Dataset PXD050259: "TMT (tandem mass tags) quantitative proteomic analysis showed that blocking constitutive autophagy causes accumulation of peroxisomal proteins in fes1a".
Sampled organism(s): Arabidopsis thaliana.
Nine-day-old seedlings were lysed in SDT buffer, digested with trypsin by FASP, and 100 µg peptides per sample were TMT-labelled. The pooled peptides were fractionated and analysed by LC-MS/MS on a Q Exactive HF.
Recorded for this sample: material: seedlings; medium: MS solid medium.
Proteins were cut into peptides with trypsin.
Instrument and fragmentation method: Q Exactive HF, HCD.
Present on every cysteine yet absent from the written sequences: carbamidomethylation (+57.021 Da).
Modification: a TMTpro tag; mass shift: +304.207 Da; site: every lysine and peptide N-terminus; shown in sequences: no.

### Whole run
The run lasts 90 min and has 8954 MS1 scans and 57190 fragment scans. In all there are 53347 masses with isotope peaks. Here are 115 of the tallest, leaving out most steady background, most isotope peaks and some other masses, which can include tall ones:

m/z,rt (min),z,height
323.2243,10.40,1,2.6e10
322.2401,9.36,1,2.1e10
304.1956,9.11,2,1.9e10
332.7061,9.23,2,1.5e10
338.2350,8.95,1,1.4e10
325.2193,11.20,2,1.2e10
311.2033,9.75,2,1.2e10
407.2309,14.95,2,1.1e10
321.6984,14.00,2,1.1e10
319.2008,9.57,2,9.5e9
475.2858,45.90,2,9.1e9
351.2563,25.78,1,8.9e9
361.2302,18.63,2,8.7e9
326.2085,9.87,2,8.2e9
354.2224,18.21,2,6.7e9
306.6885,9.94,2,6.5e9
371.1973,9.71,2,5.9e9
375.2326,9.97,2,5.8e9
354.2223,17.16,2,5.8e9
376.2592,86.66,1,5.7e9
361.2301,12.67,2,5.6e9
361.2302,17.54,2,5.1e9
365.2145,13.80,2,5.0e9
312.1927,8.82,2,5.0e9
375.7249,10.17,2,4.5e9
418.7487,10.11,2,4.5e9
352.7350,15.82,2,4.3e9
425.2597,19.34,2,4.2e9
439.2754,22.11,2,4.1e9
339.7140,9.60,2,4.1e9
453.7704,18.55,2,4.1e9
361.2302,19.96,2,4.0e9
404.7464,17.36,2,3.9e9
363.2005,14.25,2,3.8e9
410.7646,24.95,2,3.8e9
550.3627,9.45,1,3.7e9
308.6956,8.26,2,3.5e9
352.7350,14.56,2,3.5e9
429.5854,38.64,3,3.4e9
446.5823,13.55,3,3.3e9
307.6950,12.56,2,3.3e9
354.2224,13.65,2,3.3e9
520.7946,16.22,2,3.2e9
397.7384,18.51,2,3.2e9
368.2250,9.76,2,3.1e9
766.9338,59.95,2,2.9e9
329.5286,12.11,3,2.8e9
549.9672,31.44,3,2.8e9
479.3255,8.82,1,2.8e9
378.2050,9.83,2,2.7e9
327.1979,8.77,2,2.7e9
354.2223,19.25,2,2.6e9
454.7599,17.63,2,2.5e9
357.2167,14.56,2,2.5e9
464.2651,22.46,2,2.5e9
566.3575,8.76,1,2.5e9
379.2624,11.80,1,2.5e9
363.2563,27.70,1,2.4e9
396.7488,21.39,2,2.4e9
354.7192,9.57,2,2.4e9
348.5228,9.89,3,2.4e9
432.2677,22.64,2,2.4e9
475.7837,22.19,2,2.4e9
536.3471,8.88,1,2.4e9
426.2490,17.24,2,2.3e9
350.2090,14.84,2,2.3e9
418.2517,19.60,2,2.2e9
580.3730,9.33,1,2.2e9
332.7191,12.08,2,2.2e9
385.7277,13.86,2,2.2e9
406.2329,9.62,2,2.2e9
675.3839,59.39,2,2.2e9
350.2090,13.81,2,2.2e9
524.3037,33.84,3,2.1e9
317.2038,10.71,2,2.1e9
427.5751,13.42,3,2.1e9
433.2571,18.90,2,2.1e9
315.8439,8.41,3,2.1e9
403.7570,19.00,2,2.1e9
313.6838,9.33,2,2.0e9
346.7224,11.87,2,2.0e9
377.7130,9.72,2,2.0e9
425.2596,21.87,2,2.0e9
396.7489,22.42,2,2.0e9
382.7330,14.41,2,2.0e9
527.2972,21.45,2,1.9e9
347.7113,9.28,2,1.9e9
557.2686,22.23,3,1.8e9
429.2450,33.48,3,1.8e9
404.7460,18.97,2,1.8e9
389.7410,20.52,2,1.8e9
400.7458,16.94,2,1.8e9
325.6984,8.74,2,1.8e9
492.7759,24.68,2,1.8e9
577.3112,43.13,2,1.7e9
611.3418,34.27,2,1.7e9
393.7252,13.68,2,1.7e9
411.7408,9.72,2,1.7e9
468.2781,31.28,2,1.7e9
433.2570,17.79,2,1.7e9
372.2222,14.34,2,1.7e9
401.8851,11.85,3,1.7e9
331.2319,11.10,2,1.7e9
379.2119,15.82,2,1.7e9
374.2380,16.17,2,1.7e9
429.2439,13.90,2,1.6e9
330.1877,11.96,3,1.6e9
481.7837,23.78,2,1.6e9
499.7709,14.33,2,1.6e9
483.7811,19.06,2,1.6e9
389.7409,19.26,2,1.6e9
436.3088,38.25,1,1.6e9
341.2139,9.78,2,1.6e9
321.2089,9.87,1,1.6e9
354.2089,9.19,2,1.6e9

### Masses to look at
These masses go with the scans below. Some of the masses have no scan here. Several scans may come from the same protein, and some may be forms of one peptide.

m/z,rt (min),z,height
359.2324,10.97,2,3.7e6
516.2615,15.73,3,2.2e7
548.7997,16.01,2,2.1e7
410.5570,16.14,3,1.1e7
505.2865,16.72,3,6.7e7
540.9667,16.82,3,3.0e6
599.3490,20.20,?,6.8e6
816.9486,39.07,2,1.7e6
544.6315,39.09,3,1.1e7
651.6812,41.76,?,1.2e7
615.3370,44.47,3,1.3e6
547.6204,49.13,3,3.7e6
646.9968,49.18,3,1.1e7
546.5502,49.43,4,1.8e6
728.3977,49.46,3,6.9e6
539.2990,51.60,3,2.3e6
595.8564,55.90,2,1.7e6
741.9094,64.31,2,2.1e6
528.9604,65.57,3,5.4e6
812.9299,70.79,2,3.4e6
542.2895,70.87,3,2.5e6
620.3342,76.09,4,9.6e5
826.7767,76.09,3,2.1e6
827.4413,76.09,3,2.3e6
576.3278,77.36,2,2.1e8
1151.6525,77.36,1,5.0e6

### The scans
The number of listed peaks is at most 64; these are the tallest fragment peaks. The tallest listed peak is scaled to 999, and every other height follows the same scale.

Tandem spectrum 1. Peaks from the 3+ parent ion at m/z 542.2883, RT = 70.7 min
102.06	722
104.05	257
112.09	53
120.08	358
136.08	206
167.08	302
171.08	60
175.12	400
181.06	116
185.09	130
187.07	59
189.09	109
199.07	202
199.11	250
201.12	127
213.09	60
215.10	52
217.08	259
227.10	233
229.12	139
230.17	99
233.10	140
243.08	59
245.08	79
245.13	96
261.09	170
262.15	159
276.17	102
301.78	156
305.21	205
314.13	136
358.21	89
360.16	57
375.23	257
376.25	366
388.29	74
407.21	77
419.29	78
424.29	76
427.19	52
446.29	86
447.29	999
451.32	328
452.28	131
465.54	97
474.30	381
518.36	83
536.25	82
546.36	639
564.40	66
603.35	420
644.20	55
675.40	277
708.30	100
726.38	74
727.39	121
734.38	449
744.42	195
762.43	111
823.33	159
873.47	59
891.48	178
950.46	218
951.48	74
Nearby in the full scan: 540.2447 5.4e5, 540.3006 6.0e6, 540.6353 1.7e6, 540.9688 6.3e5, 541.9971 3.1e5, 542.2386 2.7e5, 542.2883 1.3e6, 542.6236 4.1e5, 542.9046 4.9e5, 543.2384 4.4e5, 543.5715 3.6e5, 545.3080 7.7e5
Peaks accounted for:
- 175.12: y1 +R
- 262.15: y2 +S
- 375.23: y3 +L
- 474.30: y4 +V
- 603.35: y5 +E
- 734.38: y6 +M
- 950.46: y8 +SE
- 376.25: b1 +A
- 447.29: b2 +A
- 546.36: b3 +V
- 675.40: b4 +E
- 762.43: b5 +S
- 891.48: b6 +E
- 245.13: y2-17
- 358.21: y3-17
- 744.42: b5-18
- 873.47: b6-18
- 419.29: a2
- 518.36: a3
- 189.09: internal-ES-28
- 199.07: internal-ES-18
- 201.12: internal-LS
- 217.08: internal-ES
- 229.12: internal-VE
- 233.10: internal-EM-28
- 243.08: internal-EM-18
- 261.09: internal-EM
- 360.16: internal-MEV
- 102.06: imm E
- 104.05: imm M
- 112.09: imm R-17
- 305.21: cleaved tag
Peptide: AAVESEMEVLSR - confident
Protein: GPI-anchored adhesin-like protein (MRO11.7, Q9FF91)

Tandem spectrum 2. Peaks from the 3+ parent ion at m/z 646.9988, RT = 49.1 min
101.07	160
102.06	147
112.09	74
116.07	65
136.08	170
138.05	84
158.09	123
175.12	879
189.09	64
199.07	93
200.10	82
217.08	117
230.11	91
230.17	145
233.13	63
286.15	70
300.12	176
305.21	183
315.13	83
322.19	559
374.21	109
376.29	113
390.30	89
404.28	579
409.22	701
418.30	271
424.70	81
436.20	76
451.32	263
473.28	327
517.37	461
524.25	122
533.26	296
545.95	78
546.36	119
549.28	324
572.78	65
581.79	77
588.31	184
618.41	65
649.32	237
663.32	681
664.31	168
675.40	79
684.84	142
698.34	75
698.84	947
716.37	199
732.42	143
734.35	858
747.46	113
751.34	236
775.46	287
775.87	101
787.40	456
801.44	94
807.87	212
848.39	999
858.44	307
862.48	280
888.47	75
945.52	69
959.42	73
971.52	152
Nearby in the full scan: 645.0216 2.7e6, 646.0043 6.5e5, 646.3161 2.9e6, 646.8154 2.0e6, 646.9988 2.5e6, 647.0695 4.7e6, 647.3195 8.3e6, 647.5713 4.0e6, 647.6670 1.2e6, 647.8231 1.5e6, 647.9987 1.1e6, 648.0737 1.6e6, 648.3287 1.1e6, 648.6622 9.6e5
Peaks accounted for:
- 175.12: y1 +R
- 436.20: y3 +CT
- 549.28: y4 +L
- 664.31: y5 +D
- 751.34: y6 +S
- 848.39: y7 +P
- 424.70: y7^2+
- 404.28: b1 +V
- 517.37: b2 +I
- 747.46: b4 +ET
- 862.48: b5 +D
- 158.09: y1-17
- 959.42: y8-17
- 945.52: b6-18
- 376.29: a1
- 618.41: a3
- 300.12: internal-PSD
- 101.07: imm Q
- 102.06: imm E
- 112.09: imm R-17
- 305.21: cleaved tag
Peptide: VIETDTQPSDLCTR - confident
Protein: GPI-anchored adhesin-like protein (MRO11.7, Q9FF91)
Another precursor seems to contribute: ADRDESSPYAAM[+15.9949]LAAQDVAQR, 4+, precursor 647.07. Ions: y3 374.21, y4 473.28, y5 588.31, y6 716.37, y7 787.40, y8 858.44, y9 971.52

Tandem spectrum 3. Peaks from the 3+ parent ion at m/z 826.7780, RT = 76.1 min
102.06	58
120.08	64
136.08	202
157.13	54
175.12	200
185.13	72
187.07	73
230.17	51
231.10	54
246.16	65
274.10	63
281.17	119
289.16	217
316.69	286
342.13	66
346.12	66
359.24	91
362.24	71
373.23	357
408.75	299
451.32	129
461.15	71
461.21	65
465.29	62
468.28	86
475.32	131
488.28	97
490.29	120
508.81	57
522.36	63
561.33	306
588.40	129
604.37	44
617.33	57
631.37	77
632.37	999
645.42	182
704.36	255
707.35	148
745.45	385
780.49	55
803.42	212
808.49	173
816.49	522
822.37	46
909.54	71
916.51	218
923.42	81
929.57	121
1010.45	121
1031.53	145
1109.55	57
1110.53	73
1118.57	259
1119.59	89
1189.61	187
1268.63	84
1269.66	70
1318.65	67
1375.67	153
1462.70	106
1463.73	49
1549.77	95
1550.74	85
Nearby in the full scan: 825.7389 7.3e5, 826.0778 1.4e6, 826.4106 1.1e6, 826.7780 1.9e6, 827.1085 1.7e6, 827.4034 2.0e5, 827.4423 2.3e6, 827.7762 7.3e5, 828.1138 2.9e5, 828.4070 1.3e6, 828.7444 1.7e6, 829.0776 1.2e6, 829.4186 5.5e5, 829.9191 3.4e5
Peaks accounted for:
- 175.12: y1 +R
- 246.16: y2 +A
- 359.24: y3 +L
- 488.28: y4 +E
- 617.33: y5 +E
- 704.36: y6 +S
- 803.42: y7 +V
- 916.51: y8 +I
- 1031.53: y9 +D
- 1118.57: y10 +S
- 1189.61: y11 +A
- 1318.65: y12 +E
- 1375.67: y13 +G
- 1462.70: y14 +S
- 362.24: b1 +G
- 490.29: b2 +Q
- 561.33: b3 +A
- 632.37: b4 +A
- 745.45: b5 +I
- 816.49: b6 +A
- 929.57: b7 +L
- 604.37: a4
- 157.13: internal-AI-28
- 185.13: internal-AI
- 187.07: internal-GE
- 274.10: internal-SGE
- 346.12: internal-SEE
- 102.06: imm E
Peptide: GQAAIALSSGEASDIVSEELAR - fairly confident
Protein: GPI-anchored adhesin-like protein (MRO11.7, Q9FF91)
Another precursor seems to contribute: GILGYTEDDVVSTDFVGDNR, 3+, precursor 826.08. Ions: y2 289.16, y4 461.21, b2 475.32, b3 588.40, b4 645.42, y6 707.35, b5 808.49, y7 822.37, b6 909.54, y8 923.42, y9 1010.45, b9 1268.63

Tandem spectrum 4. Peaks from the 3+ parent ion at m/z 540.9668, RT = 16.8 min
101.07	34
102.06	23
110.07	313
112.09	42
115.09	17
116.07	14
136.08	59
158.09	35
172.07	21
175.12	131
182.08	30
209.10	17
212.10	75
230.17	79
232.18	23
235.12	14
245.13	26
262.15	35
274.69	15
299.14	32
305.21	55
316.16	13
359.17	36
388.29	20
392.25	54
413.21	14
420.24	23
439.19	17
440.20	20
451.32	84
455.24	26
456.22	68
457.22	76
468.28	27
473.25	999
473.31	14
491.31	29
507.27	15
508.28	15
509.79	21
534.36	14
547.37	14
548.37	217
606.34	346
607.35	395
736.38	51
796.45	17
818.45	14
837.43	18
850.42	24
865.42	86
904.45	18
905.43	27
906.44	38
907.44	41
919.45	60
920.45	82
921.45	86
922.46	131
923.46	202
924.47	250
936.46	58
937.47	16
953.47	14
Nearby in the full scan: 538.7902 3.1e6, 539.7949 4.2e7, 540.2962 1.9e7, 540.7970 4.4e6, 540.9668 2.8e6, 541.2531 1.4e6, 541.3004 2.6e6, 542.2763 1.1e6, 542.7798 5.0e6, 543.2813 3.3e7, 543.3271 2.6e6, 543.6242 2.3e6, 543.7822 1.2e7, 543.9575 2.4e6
Peaks accounted for:
- 451.32: y1 +K
- 548.37: y2 +P
- 274.69: y2^2+
- 420.24: b1 +D
- 507.27: b2 +S
- 736.38: b4 +TQ
- 865.42: b5 +E
- 936.46: b6 +A
- 392.25: a1
- 837.43: a5
- 101.07: imm Q
- 102.06: imm E
- 110.07: imm H
- 305.21: cleaved tag
Peptide: DSTQEAHPK - confident
Protein: Oleosin 14.9 kDa (OL3, Q43284)

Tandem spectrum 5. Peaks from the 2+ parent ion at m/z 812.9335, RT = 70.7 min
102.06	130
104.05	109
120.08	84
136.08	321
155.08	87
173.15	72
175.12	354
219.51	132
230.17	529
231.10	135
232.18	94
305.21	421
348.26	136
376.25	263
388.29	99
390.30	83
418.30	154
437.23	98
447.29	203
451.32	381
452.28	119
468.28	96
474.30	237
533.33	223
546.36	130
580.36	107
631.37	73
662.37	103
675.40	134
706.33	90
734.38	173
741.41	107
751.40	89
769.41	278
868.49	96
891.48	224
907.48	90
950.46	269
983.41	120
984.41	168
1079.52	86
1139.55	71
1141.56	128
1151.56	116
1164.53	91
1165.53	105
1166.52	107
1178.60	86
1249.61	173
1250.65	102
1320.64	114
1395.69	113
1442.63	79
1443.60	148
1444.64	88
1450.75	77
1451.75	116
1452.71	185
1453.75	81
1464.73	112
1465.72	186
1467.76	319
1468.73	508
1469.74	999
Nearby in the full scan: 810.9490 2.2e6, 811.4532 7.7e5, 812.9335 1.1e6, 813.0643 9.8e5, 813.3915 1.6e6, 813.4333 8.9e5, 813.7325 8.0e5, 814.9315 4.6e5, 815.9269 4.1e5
The same neutral mass as scan 1, at another charge and at about the same time. Shared peaks include that scan's b2, b3, b4, b6, y1, y4, y6 and y8.
Peaks accounted for:
- 175.12: y1 +R
- 474.30: y4 +VLS
- 734.38: y6 +ME
- 950.46: y8 +SE
- 1249.61: y11 +AVE
- 376.25: b1 +A
- 447.29: b2 +A
- 546.36: b3 +V
- 675.40: b4 +E
- 891.48: b6 +SE
- 1151.56: b8 +ME
- 1450.75: b11 +VLS
- 348.26: a1
- 102.06: imm E
- 104.05: imm M
- 305.21: cleaved tag
- 1451.75: b11 isotope
Peptide: AAVESEMEVLSR - confident
Protein: GPI-anchored adhesin-like protein (MRO11.7, Q9FF91)

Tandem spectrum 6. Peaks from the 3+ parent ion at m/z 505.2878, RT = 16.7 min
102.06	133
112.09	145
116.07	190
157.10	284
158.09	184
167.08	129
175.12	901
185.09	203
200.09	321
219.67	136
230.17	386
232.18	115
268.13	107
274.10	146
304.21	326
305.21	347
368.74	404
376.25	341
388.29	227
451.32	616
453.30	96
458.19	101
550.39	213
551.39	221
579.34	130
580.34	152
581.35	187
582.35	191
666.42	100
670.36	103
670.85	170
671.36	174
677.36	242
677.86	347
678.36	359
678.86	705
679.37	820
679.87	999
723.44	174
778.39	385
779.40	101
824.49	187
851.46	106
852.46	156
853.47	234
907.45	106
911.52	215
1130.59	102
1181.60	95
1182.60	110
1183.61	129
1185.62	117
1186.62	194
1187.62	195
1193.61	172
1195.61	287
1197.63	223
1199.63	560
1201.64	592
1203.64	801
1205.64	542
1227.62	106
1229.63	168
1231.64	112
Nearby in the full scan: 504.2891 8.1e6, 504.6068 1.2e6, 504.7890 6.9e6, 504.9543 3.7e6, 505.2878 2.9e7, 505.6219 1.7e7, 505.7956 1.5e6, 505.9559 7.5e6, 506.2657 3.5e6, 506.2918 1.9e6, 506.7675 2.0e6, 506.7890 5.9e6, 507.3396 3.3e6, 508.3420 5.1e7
Peaks accounted for:
- 175.12: y1 +R
- 304.21: y2^2+ +K
- 368.74: y3^2+ +E
- 376.25: b1 +A
- 778.39: b5
- 158.09: y1-17
- 102.06: imm E
- 112.09: imm R-17
- 305.21: cleaved tag
Peptide: AETGDEKR - tentative
Protein: Protein EMBRYO DEFECTIVE 514 (EMB514, Q8L557), if the peptide is right

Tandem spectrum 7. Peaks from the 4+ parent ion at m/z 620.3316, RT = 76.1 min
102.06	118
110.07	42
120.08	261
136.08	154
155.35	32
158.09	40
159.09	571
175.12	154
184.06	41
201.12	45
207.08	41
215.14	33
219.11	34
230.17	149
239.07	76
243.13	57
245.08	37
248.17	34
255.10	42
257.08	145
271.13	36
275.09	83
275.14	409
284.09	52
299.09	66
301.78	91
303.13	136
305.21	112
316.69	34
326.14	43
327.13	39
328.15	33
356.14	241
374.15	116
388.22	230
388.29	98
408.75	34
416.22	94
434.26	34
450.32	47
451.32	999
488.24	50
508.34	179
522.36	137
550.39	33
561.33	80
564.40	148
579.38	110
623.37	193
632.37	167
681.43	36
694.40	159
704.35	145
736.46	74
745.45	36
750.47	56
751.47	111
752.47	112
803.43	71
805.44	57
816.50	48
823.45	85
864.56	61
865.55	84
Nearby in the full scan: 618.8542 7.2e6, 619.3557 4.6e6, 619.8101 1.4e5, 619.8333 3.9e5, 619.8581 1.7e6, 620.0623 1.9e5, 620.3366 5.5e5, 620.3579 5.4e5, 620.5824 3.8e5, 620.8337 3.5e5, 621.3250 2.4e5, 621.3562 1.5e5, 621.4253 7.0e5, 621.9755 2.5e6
The same neutral mass as scan 3, in a different charge state and at about the same time. Shared peaks include scan 3's b3, b4, b5, b6, y1, y6 and y7.
Peaks accounted for:
- 175.12: y1 +R
- 704.35: y6
- 803.43: y7 +V
- 561.33: b3 +GQA
- 632.37: b4 +A
- 745.45: b5 +I
- 816.50: b6 +A
- 158.09: y1-17
- 102.06: imm E
- 305.21: cleaved tag
Peptide: GQAAIALSSGEASDIVSEELAR - fairly confident
Protein: GPI-anchored adhesin-like protein (MRO11.7, Q9FF91)

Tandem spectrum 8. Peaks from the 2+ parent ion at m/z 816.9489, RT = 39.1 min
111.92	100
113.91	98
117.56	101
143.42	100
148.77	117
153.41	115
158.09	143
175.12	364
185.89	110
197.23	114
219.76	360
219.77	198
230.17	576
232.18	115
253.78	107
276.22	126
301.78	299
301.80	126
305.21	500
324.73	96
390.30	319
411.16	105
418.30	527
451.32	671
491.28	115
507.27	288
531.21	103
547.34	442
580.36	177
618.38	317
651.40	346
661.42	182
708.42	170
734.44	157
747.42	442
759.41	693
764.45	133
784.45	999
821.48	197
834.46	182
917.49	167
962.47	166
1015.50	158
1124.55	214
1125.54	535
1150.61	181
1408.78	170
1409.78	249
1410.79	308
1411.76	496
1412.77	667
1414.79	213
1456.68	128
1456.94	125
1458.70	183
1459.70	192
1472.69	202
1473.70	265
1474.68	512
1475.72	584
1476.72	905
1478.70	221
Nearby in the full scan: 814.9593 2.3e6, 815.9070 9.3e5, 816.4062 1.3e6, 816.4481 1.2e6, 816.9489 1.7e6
Peaks accounted for:
- 451.32: y1 +K
- 580.36: y2 +E
- 651.40: y3 +A
- 418.30: b1 +I
- 547.34: b2 +E
- 618.38: b3 +A
- 747.42: b4 +E
- 834.46: b5 +S
- 734.44: y4-64
- 917.49: b6-64
- 390.30: a1
- 784.45: p-64^2+
- 305.21: cleaved tag
Peptide: IEAESM[+15.9949]AEK isolated at M+1 - confident
Protein: GPI-anchored adhesin-like protein (MRO11.7, Q9FF91)

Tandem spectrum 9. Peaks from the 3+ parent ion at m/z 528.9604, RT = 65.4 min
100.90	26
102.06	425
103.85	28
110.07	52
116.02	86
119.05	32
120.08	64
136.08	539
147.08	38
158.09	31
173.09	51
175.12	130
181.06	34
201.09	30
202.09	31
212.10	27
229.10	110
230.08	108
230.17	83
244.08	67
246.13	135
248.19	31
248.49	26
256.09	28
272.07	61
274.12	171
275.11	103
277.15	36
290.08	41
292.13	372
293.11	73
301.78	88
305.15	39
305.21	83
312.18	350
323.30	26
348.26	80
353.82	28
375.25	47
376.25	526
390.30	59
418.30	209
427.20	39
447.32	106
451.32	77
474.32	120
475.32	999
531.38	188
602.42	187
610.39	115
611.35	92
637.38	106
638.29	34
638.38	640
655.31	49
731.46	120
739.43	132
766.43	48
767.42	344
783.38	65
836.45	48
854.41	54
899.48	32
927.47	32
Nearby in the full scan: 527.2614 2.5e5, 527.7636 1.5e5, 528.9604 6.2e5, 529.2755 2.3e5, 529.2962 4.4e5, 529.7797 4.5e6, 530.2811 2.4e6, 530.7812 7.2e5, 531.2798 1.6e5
Peaks accounted for:
- 175.12: y1 +R
- 312.18: y2 +H
- 427.20: y3 +D
- 655.31: y5 +DL
- 783.38: y7 +GA
- 854.41: y8 +A
- 418.30: b1 +L
- 531.38: b2 +L
- 602.42: b3 +A
- 731.46: b4 +E
- 158.09: y1-17
- 638.29: y5-17
- 390.30: a1
- 102.06: imm E
- 110.07: imm H
- 305.21: cleaved tag
Peptide: LLAEAGADLDHR - confident
Protein: Signal recognition particle 43 kDa protein, chloroplastic (CAO, O22265)

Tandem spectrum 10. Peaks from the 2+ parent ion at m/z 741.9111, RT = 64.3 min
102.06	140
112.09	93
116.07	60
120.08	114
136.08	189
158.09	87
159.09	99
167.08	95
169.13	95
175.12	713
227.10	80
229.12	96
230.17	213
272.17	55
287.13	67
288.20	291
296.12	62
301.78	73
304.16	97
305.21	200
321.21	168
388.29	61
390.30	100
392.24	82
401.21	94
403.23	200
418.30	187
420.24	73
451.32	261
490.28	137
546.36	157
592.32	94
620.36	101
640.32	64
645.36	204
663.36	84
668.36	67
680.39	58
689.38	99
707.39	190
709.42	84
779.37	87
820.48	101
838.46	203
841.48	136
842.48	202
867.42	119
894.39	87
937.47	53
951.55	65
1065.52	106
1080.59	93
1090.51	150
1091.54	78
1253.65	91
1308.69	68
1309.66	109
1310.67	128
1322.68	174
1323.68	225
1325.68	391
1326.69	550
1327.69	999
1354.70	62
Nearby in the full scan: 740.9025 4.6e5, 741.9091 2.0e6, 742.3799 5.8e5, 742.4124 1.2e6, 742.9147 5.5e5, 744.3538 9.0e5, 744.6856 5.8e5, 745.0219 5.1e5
Peaks accounted for:
- 175.12: y1 +R
- 304.16: y2 +E
- 403.23: y3 +V
- 645.36: y5 +LE
- 937.47: y7 +YE
- 1065.52: y8 +Q
- 418.30: b1 +L
- 546.36: b2 +Q
- 709.42: b3 +Y
- 838.46: b4 +E
- 951.55: b5 +L
- 1080.59: b6 +E
- 1308.69: b8 +VE
- 158.09: y1-17
- 287.13: y2-17
- 390.30: a1
- 102.06: imm E
- 112.09: imm R-17
- 136.08: imm Y
- 305.21: cleaved tag
Peptide: LQYELEVER - confident
Protein: GPI-anchored adhesin-like protein (MRO11.7, Q9FF91)

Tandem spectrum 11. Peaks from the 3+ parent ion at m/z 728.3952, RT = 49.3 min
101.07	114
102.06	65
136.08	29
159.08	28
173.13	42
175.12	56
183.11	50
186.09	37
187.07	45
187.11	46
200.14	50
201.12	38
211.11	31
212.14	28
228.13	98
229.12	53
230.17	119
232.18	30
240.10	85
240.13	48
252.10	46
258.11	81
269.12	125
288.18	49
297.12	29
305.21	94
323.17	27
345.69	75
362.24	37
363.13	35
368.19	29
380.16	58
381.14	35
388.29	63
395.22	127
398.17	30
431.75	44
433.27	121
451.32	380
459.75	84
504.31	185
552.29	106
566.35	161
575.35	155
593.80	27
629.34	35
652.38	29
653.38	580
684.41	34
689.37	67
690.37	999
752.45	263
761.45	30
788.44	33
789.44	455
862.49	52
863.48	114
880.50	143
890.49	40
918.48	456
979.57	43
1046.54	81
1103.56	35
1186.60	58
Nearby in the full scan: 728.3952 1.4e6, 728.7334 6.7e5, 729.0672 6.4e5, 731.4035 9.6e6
Peaks accounted for:
- 451.32: y1 +K
- 566.35: y2 +D
- 653.38: y3 +S
- 752.45: y4 +V
- 880.50: y5 +Q
- 979.57: y6 +V
- 362.24: b1 +G
- 433.27: b2 +A
- 504.31: b3 +A
- 575.35: b4 +A
- 690.37: b5 +D
- 789.44: b6 +V
- 918.48: b7 +E
- 1046.54: b8 +Q
- 1103.56: b9 +G
- 862.49: y5-18
- 863.48: y5-17
- 431.75: y5-18^2+
- 1186.60: b10-18
- 761.45: a6
- 890.49: a7
- 159.08: internal-GT
- 173.13: internal-TV-28
- 183.11: internal-TV-18
- 186.09: internal-QG
- 187.07: internal-AD
- 187.11: internal-VS
- 200.14: internal-VQ-28
- 201.12: internal-TV
- 211.11: internal-VE-18
- 228.13: internal-VQ
- 229.12: internal-VE
- 240.10: internal-EQ-18
- 258.11: internal-EQ
- 101.07: imm Q
- 102.06: imm E
- 305.21: cleaved tag
Peptide: GAAADVEQGTVQVSDK - confident
Protein: GPI-anchored adhesin-like protein (MRO11.7, Q9FF91)

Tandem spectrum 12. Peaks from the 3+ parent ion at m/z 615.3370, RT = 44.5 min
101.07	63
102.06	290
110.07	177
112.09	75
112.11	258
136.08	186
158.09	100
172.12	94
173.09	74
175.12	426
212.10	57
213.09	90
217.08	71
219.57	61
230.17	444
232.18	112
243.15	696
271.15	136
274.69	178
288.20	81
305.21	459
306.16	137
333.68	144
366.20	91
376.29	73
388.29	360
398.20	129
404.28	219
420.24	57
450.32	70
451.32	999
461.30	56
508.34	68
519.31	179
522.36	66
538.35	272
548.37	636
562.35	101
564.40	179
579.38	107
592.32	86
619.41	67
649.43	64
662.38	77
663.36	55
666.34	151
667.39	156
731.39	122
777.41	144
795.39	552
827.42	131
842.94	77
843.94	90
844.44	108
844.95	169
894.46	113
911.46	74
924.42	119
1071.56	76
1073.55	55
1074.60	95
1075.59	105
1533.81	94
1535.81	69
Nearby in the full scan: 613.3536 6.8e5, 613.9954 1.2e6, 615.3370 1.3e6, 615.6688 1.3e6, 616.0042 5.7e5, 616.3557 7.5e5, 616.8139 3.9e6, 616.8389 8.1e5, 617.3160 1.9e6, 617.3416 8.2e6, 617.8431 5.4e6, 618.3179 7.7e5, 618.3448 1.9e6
Peaks accounted for:
- 451.32: y1 +K
- 548.37: y2 +P
- 274.69: y2^2+
- 404.28: b1 +V
- 519.31: b2 +D
- 666.34: b3 +M[+15.9949]
- 795.39: b4 +E
- 894.46: b5 +V
- 731.39: b4-64
- 376.29: a1
- 102.06: imm E
- 305.21: cleaved tag
Peptide: VDM[+15.9949]EVETATPK - confident
Protein: Protein EMBRYO DEFECTIVE 514 (EMB514, Q8L557)

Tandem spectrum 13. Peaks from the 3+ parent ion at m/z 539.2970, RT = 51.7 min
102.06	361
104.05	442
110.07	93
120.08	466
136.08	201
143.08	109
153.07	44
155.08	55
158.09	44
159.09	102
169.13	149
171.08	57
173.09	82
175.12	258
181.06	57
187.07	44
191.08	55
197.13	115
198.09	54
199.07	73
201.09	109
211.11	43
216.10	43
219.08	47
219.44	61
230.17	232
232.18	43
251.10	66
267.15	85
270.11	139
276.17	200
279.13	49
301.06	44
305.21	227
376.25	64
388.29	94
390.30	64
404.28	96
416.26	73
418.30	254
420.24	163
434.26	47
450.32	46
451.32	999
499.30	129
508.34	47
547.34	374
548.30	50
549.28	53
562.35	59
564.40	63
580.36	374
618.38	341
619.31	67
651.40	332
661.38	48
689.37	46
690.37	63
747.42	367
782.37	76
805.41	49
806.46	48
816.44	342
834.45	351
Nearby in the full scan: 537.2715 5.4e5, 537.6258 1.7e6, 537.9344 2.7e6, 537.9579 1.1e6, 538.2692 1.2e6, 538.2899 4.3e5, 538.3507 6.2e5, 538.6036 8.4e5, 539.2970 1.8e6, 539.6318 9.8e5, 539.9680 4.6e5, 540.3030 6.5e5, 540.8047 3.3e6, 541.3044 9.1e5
Peaks accounted for:
- 451.32: y1 +K
- 580.36: y2 +E
- 651.40: y3 +A
- 418.30: b1 +I
- 547.34: b2 +E
- 618.38: b3 +A
- 747.42: b4 +E
- 834.45: b5 +S
- 562.35: y2-18
- 816.44: b5-18
- 390.30: a1
- 173.09: internal-EA-28
- 191.08: internal-SM-28
- 201.09: internal-EA
- 219.08: internal-SM
- 102.06: imm E
- 104.05: imm M
- 305.21: cleaved tag
Peptide: IEAESMAEK - fairly confident
Protein: GPI-anchored adhesin-like protein (MRO11.7, Q9FF91)

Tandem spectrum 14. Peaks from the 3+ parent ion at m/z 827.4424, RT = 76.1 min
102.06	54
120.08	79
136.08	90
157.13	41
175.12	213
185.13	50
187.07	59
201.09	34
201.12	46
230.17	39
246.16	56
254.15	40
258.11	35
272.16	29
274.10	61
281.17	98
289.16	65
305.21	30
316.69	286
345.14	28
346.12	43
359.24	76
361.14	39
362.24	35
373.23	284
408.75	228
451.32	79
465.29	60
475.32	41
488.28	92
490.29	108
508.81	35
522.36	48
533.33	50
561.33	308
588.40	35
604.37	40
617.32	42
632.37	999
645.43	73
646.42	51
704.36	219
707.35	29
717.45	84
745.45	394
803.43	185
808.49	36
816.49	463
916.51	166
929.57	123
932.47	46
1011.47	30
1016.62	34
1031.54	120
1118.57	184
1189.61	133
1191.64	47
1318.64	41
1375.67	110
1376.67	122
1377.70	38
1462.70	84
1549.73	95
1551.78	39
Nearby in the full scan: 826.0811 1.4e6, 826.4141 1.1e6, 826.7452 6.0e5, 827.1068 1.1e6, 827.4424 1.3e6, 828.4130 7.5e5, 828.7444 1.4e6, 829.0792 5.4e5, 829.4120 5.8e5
Peaks accounted for:
- 175.12: y1 +R
- 246.16: y2 +A
- 359.24: y3 +L
- 488.28: y4 +E
- 617.32: y5 +E
- 704.36: y6 +S
- 803.43: y7 +V
- 916.51: y8 +I
- 1031.54: y9 +D
- 1118.57: y10 +S
- 1189.61: y11 +A
- 1318.64: y12 +E
- 1375.67: y13 +G
- 1462.70: y14 +S
- 1549.73: y15 +S
- 362.24: b1 +G
- 490.29: b2 +Q
- 561.33: b3 +A
- 632.37: b4 +A
- 745.45: b5 +I
- 816.49: b6 +A
- 929.57: b7 +L
- 533.33: a3
- 604.37: a4
- 717.45: a5
- 157.13: internal-AI-28
- 185.13: internal-AI
- 187.07: internal-GE
- 201.09: internal-EA
- 201.12: internal-LS
- 254.15: internal-ALS-18
- 258.11: internal-GEA
- 272.16: internal-ALS
- 274.10: internal-SGE
- 345.14: internal-SGEA
- 346.12: internal-SEE
- 361.14: internal-SSGE
- 102.06: imm E
- 305.21: cleaved tag
- 1376.67: y13 isotope
Peptide: GQAAIALSSGEASDIVSEELAR isolated at M+2 - confident
Protein: GPI-anchored adhesin-like protein (MRO11.7, Q9FF91)

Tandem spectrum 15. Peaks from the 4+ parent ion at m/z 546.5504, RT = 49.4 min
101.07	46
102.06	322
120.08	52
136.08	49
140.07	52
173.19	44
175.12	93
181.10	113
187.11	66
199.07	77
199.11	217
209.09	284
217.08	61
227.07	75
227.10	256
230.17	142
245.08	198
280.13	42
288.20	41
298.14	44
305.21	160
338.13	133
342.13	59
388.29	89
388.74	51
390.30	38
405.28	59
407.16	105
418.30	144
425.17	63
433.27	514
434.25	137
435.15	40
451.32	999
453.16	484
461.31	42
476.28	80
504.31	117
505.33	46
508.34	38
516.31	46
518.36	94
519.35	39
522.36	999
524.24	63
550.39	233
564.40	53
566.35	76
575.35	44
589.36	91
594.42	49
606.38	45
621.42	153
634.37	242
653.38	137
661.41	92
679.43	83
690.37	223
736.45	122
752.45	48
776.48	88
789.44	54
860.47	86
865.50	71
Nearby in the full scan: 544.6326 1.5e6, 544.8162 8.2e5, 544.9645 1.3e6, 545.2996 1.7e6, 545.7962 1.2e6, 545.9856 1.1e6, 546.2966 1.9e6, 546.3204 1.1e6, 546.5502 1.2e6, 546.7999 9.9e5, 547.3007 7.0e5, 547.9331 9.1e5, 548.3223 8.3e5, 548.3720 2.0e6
The same neutral mass as scan 11, at another charge and at about the same time. The peaks in common include scan 11's b3, b4, b5, b6, y1, y2, y3 and y4.
Peaks accounted for:
- 451.32: y1 +K
- 566.35: y2 +D
- 653.38: y3 +S
- 752.45: y4 +V
- 433.27: b2 +GA
- 504.31: b3 +A
- 575.35: b4 +A
- 690.37: b5 +D
- 789.44: b6 +V
- 405.28: a2
- 101.07: imm Q
- 102.06: imm E
- 305.21: cleaved tag
Peptide: GAAADVEQGTVQVSDK - confident
Protein: GPI-anchored adhesin-like protein (MRO11.7, Q9FF91)

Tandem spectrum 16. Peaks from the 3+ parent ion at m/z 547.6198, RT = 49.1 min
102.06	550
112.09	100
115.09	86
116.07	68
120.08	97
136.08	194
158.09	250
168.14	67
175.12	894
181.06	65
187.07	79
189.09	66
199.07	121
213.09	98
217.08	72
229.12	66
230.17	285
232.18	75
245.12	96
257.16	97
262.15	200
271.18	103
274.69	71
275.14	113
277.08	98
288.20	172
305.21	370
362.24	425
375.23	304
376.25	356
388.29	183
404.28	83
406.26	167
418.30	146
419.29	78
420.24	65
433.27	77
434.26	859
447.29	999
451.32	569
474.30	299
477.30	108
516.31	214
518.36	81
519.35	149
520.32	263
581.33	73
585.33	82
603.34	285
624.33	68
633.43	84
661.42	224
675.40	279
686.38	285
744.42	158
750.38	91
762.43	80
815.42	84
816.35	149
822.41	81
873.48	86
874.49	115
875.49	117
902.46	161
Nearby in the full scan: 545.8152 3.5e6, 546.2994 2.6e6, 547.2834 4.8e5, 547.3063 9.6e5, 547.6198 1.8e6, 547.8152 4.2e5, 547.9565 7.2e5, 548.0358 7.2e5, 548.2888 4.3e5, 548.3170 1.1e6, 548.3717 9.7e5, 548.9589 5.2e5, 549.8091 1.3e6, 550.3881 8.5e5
Against scan 5, this peptide measures about 15.99 Da heavier. Shared peaks include that scan's b1, b2, b4, y1 and y4. Moved by the same mass: scan 5's y6 to 750.38.
Peaks accounted for:
- 175.12: y1 +R
- 262.15: y2 +S
- 375.23: y3 +L
- 474.30: y4 +V
- 603.34: y5 +E
- 750.38: y6 +M[+15.9949]
- 376.25: b1 +A
- 447.29: b2 +A
- 675.40: b4 +VE
- 762.43: b5 +S
- 158.09: y1-17
- 245.12: y2-17
- 585.33: y5-18
- 686.38: y6-64
- 815.42: y7-64
- 902.46: y8-64
- 744.42: b5-18
- 419.29: a2
- 518.36: a3
- 102.06: imm E
- 112.09: imm R-17
- 305.21: cleaved tag
Peptide: AAVESEM[+15.9949]EVLSR - confident
Protein: GPI-anchored adhesin-like protein (MRO11.7, Q9FF91)

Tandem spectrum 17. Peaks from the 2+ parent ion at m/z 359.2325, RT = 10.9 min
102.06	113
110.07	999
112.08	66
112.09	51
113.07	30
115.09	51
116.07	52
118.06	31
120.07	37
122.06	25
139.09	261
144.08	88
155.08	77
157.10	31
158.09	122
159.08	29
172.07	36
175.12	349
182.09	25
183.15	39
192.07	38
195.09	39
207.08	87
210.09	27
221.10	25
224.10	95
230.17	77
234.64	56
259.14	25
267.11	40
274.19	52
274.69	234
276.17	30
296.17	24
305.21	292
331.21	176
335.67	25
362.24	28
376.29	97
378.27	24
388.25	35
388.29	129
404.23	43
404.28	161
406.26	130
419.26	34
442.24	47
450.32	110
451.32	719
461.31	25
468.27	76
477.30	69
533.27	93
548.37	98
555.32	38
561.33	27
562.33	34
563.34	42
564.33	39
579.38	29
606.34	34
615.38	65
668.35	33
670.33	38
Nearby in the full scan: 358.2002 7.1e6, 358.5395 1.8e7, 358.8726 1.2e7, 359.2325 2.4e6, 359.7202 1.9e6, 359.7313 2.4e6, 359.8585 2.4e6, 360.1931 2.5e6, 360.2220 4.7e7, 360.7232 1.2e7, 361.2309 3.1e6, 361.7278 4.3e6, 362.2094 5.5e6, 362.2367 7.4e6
Peaks accounted for: none made
Peptide: unknown

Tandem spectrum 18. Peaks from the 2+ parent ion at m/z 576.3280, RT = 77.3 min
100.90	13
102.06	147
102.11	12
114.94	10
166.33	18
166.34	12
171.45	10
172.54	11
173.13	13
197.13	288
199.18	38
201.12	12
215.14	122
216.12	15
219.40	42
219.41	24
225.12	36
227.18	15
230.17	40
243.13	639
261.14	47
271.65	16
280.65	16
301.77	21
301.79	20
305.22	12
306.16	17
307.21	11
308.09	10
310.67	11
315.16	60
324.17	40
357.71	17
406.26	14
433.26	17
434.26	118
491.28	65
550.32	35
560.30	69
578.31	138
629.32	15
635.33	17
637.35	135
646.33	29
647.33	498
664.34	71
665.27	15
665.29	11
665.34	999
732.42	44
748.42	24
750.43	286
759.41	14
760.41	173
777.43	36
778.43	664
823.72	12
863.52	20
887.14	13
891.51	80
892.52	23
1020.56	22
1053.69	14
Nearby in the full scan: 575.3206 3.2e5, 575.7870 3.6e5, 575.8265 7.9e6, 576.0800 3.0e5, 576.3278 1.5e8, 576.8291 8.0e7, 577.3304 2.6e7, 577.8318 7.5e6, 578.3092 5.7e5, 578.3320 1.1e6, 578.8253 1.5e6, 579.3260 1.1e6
Peaks accounted for:
- 261.14: y2 +EL
- 434.26: b1 +E
- 491.28: b2 +G
- 578.31: b3 +S
- 665.34: b4 +S
- 778.43: b5 +L
- 891.51: b6 +L
- 243.13: y2-18
- 560.30: b3-18
- 647.33: b4-18
- 760.41: b5-18
- 406.26: a1
- 550.32: a3
- 637.35: a4
- 750.43: a5
- 173.13: internal-SL-28
- 199.18: internal-LL-28
- 201.12: internal-SL
- 227.18: internal-LL
- 102.06: imm E
- 305.22: cleaved tag
Peptide: EGSSLLEL - confident
Protein: Probable plastid-lipid-associated protein 3, chloroplastic (PAP3, O82291)

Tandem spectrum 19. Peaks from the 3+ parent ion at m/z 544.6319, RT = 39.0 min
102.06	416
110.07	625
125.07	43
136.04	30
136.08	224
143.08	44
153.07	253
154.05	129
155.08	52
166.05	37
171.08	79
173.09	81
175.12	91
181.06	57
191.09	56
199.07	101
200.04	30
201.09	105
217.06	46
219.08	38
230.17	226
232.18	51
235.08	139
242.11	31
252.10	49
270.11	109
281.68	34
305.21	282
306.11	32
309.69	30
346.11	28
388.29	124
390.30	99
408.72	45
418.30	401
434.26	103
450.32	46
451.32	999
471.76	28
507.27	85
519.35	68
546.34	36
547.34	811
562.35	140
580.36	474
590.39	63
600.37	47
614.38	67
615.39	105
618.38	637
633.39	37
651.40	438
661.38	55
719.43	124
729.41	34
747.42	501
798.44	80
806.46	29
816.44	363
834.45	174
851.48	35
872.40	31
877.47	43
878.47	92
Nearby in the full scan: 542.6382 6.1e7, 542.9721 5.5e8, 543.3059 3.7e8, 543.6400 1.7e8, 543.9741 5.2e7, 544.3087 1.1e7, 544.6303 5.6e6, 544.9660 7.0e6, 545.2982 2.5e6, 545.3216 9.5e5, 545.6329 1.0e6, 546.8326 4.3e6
Relative to scan 13, the neutral mass is about 16.00 Da heavier. Recurring here: scan 13's b1, b2, b3, b4, b5, y1, y2 and y3.
Peaks accounted for:
- 451.32: y1 +K
- 580.36: y2 +E
- 651.40: y3 +A
- 798.44: y4 +M[+15.9949]
- 418.30: b1 +I
- 547.34: b2 +E
- 618.38: b3 +A
- 747.42: b4 +E
- 834.45: b5 +S
- 562.35: y2-18
- 281.68: y2-18^2+
- 633.39: y3-18
- 600.37: b3-18
- 729.41: b4-18
- 816.44: b5-18
- 390.30: a1
- 519.35: a2
- 590.39: a3
- 719.43: a4
- 806.46: a5
- 173.09: internal-EA-28
- 191.09: internal-M[+15.9949]A-28
- 201.09: internal-EA
- 217.06: internal-SM[+15.9949]-18
- 219.08: internal-M[+15.9949]A
- 235.08: internal-SM[+15.9949]
- 306.11: internal-SM[+15.9949]A
- 102.06: imm E
- 305.21: cleaved tag
Peptide: IEAESM[+15.9949]AEK - confident
Protein: GPI-anchored adhesin-like protein (MRO11.7, Q9FF91)

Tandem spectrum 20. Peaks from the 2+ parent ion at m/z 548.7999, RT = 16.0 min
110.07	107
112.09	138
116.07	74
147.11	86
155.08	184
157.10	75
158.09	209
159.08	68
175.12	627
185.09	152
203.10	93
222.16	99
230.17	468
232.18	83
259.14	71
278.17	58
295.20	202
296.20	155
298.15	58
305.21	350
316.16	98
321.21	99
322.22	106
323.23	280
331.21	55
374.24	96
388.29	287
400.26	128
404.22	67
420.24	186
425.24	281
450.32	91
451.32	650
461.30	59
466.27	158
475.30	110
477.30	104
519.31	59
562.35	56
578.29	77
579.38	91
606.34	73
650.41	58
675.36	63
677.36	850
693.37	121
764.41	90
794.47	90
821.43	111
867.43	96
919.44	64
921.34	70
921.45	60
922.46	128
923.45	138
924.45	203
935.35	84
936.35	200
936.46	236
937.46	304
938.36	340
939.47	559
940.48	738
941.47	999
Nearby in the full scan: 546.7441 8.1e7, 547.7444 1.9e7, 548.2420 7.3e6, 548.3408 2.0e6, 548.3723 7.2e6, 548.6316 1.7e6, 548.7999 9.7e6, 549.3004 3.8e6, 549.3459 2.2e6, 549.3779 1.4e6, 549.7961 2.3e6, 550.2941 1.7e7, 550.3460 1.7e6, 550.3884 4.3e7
Peaks accounted for:
- 175.12: y1 +R
- 404.22: y4 +AGT
- 578.29: y6 +SS
- 677.36: y7 +V
- 420.24: b1 +D
- 519.31: b2 +V
- 606.34: b3 +S
- 693.37: b4 +S
- 764.41: b5 +A
- 821.43: b6 +G
- 158.09: y1-17
- 259.14: y2-17
- 316.16: y3-17
- 675.36: b4-18
- 112.09: imm R-17
- 305.21: cleaved tag
Peptide: DVSSAGTR - confident
Protein: Signal peptide peptidase-like 3 (SPPL3, Q4V3B8)

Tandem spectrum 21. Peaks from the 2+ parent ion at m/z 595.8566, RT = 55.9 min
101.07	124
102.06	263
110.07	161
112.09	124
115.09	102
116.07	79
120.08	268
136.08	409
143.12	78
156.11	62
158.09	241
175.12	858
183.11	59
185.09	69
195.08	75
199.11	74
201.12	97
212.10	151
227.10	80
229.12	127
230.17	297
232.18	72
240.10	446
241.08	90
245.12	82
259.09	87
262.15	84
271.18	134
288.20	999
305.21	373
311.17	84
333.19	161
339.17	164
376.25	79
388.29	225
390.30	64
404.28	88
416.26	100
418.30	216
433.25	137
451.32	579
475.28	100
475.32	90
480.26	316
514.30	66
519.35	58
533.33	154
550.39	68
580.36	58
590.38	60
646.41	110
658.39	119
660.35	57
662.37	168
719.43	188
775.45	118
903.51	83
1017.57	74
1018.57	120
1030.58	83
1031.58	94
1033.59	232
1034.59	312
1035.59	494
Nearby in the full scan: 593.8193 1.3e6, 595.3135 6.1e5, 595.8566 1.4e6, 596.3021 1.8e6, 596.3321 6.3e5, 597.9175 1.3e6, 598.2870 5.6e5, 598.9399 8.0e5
Peaks accounted for:
- 175.12: y1 +R
- 288.20: y2 +L
- 416.26: y3 +Q
- 658.39: y5 +LE
- 404.28: b1 +V
- 533.33: b2 +E
- 646.41: b3 +L
- 775.45: b4 +E
- 903.51: b5 +Q
- 158.09: y1-17
- 271.18: y2-17
- 101.07: imm Q
- 102.06: imm E
- 112.09: imm R-17
- 305.21: cleaved tag
Peptide: VELEQLR - confident
Protein: GPI-anchored adhesin-like protein (MRO11.7, Q9FF91)

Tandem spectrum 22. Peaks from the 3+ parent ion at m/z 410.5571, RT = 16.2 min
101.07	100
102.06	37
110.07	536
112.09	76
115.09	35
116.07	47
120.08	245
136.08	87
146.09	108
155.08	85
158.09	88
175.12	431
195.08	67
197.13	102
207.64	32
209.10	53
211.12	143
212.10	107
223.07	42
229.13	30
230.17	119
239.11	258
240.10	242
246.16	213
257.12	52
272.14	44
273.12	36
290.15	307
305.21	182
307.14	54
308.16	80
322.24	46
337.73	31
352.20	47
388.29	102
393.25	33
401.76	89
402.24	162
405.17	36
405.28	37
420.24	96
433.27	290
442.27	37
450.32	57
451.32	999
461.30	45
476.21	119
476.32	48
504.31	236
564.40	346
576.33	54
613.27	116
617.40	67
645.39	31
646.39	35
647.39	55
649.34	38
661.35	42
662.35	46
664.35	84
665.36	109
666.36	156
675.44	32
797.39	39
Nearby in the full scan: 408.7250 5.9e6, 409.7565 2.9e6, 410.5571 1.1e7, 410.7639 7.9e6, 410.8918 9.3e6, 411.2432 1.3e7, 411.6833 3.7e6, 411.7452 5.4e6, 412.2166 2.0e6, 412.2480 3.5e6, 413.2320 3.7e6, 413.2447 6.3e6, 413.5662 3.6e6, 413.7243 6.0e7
Peaks accounted for:
- 175.12: y1 +R
- 290.15: y2 +D
- 405.17: y3 +D
- 476.21: y4 +A
- 613.27: y5 +H
- 307.14: y5^2+
- 797.39: y7 +AL
- 433.27: b1 +Q
- 504.31: b2 +A
- 617.40: b3 +L
- 158.09: y1-17
- 272.14: y2-18
- 273.12: y2-17
- 405.28: a1
- 476.32: a2
- 101.07: imm Q
- 110.07: imm H
- 112.09: imm R-17
- 305.21: cleaved tag
Peptide: QALHADDR - confident
Protein: WD repeat protein (PCP1, Q8L403)

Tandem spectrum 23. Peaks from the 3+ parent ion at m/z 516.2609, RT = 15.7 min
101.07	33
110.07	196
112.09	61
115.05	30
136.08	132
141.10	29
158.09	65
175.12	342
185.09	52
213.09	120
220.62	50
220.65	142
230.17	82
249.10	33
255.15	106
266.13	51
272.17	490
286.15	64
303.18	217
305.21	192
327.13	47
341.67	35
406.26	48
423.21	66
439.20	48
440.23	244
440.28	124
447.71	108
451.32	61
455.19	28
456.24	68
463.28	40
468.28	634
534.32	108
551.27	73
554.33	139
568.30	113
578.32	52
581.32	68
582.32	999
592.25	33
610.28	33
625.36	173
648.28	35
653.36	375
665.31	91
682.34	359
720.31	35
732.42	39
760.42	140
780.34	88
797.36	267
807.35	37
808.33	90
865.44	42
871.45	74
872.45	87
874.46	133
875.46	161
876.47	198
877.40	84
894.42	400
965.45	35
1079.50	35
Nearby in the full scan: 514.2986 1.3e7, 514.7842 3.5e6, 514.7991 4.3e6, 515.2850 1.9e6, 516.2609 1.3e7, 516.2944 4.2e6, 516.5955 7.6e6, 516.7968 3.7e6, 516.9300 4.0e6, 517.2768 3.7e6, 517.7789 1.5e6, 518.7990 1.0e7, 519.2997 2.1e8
Peaks accounted for:
- 175.12: y1 +R
- 303.18: y2 +Q
- 440.23: y3 +H
- 220.62: y3^2+
- 568.30: y4 +Q
- 682.34: y5 +N
- 341.67: y5^2+
- 797.36: y6 +D
- 894.42: y7 +P
- 447.71: y7^2+
- 965.45: y8 +A
- 1079.50: y9 +N
- 468.28: b1 +Y
- 582.32: b2 +N
- 653.36: b3 +A
- 865.44: b5 +PD
- 158.09: y1-17
- 286.15: y2-17
- 423.21: y3-17
- 551.27: y4-17
- 665.31: y5-17
- 780.34: y6-17
- 439.20: y7-17^2+
- 440.28: a1
- 554.33: a2
- 625.36: a3
- 185.09: internal-PD-28
- 213.09: internal-PD
- 266.13: internal-QH
- 327.13: internal-PDN
- 455.19: internal-PDNQ
- 592.25: internal-PDNQH
- 720.31: internal-PDNQHQ
- 101.07: imm Q
- 110.07: imm H
- 112.09: imm R-17
- 136.08: imm Y
- 305.21: cleaved tag
Peptide: YNAPDNQHQR - confident
Protein: NF-X1-type zinc finger protein NFXL1 (NFXL1, Q9SY59)

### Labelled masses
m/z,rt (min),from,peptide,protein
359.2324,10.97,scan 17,unassigned,-
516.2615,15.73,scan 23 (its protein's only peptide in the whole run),YNAPDNQHQR,NFXL1 (rests on one peptide)
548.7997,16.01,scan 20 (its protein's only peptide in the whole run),DVSSAGTR,SPPL3 (rests on one peptide)
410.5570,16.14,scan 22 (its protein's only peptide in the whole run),QALHADDR,PCP1 (rests on one peptide)
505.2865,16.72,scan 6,AETGDEKR (only a guess),"EMB514, if the peptide is right"
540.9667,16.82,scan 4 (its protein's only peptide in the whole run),DSTQEAHPK,OL3 (rests on one peptide)
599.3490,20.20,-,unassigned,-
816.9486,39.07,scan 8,IEAESM[+15.9949]AEK isolated at M+1,MRO11.7
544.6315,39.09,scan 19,IEAESM[+15.9949]AEK,MRO11.7
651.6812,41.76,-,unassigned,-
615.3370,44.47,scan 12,VDM[+15.9949]EVETATPK,EMB514
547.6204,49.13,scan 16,AAVESEM[+15.9949]EVLSR,MRO11.7
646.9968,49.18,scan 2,VIETDTQPSDLCTR,MRO11.7
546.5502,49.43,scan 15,GAAADVEQGTVQVSDK,MRO11.7
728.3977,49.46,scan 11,GAAADVEQGTVQVSDK,MRO11.7
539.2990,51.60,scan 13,IEAESMAEK,MRO11.7
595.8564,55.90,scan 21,VELEQLR,MRO11.7
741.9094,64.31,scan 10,LQYELEVER,MRO11.7
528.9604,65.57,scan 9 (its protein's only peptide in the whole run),LLAEAGADLDHR,CAO (rests on one peptide)
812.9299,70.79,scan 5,AAVESEMEVLSR,MRO11.7
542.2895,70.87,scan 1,AAVESEMEVLSR,MRO11.7
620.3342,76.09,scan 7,GQAAIALSSGEASDIVSEELAR,MRO11.7
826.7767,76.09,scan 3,GQAAIALSSGEASDIVSEELAR,MRO11.7
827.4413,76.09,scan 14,GQAAIALSSGEASDIVSEELAR isolated at M+2,MRO11.7
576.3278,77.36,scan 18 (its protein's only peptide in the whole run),EGSSLLEL,PAP3 (rests on one peptide)
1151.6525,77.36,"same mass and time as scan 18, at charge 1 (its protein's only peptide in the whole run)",EGSSLLEL,PAP3 (rests on one peptide)

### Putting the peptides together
- Scans 1, 2, 3, 5, 7, 8, 10, 11, 13, 14, 15, 16, 19 and 21: 7 peptides of GPI-anchored adhesin-like protein (MRO11.7, Q9FF91). These scans cover residues 449-462, 621-651, 694-700, 715-726, 769-777 and 910-925 of its 946 residues.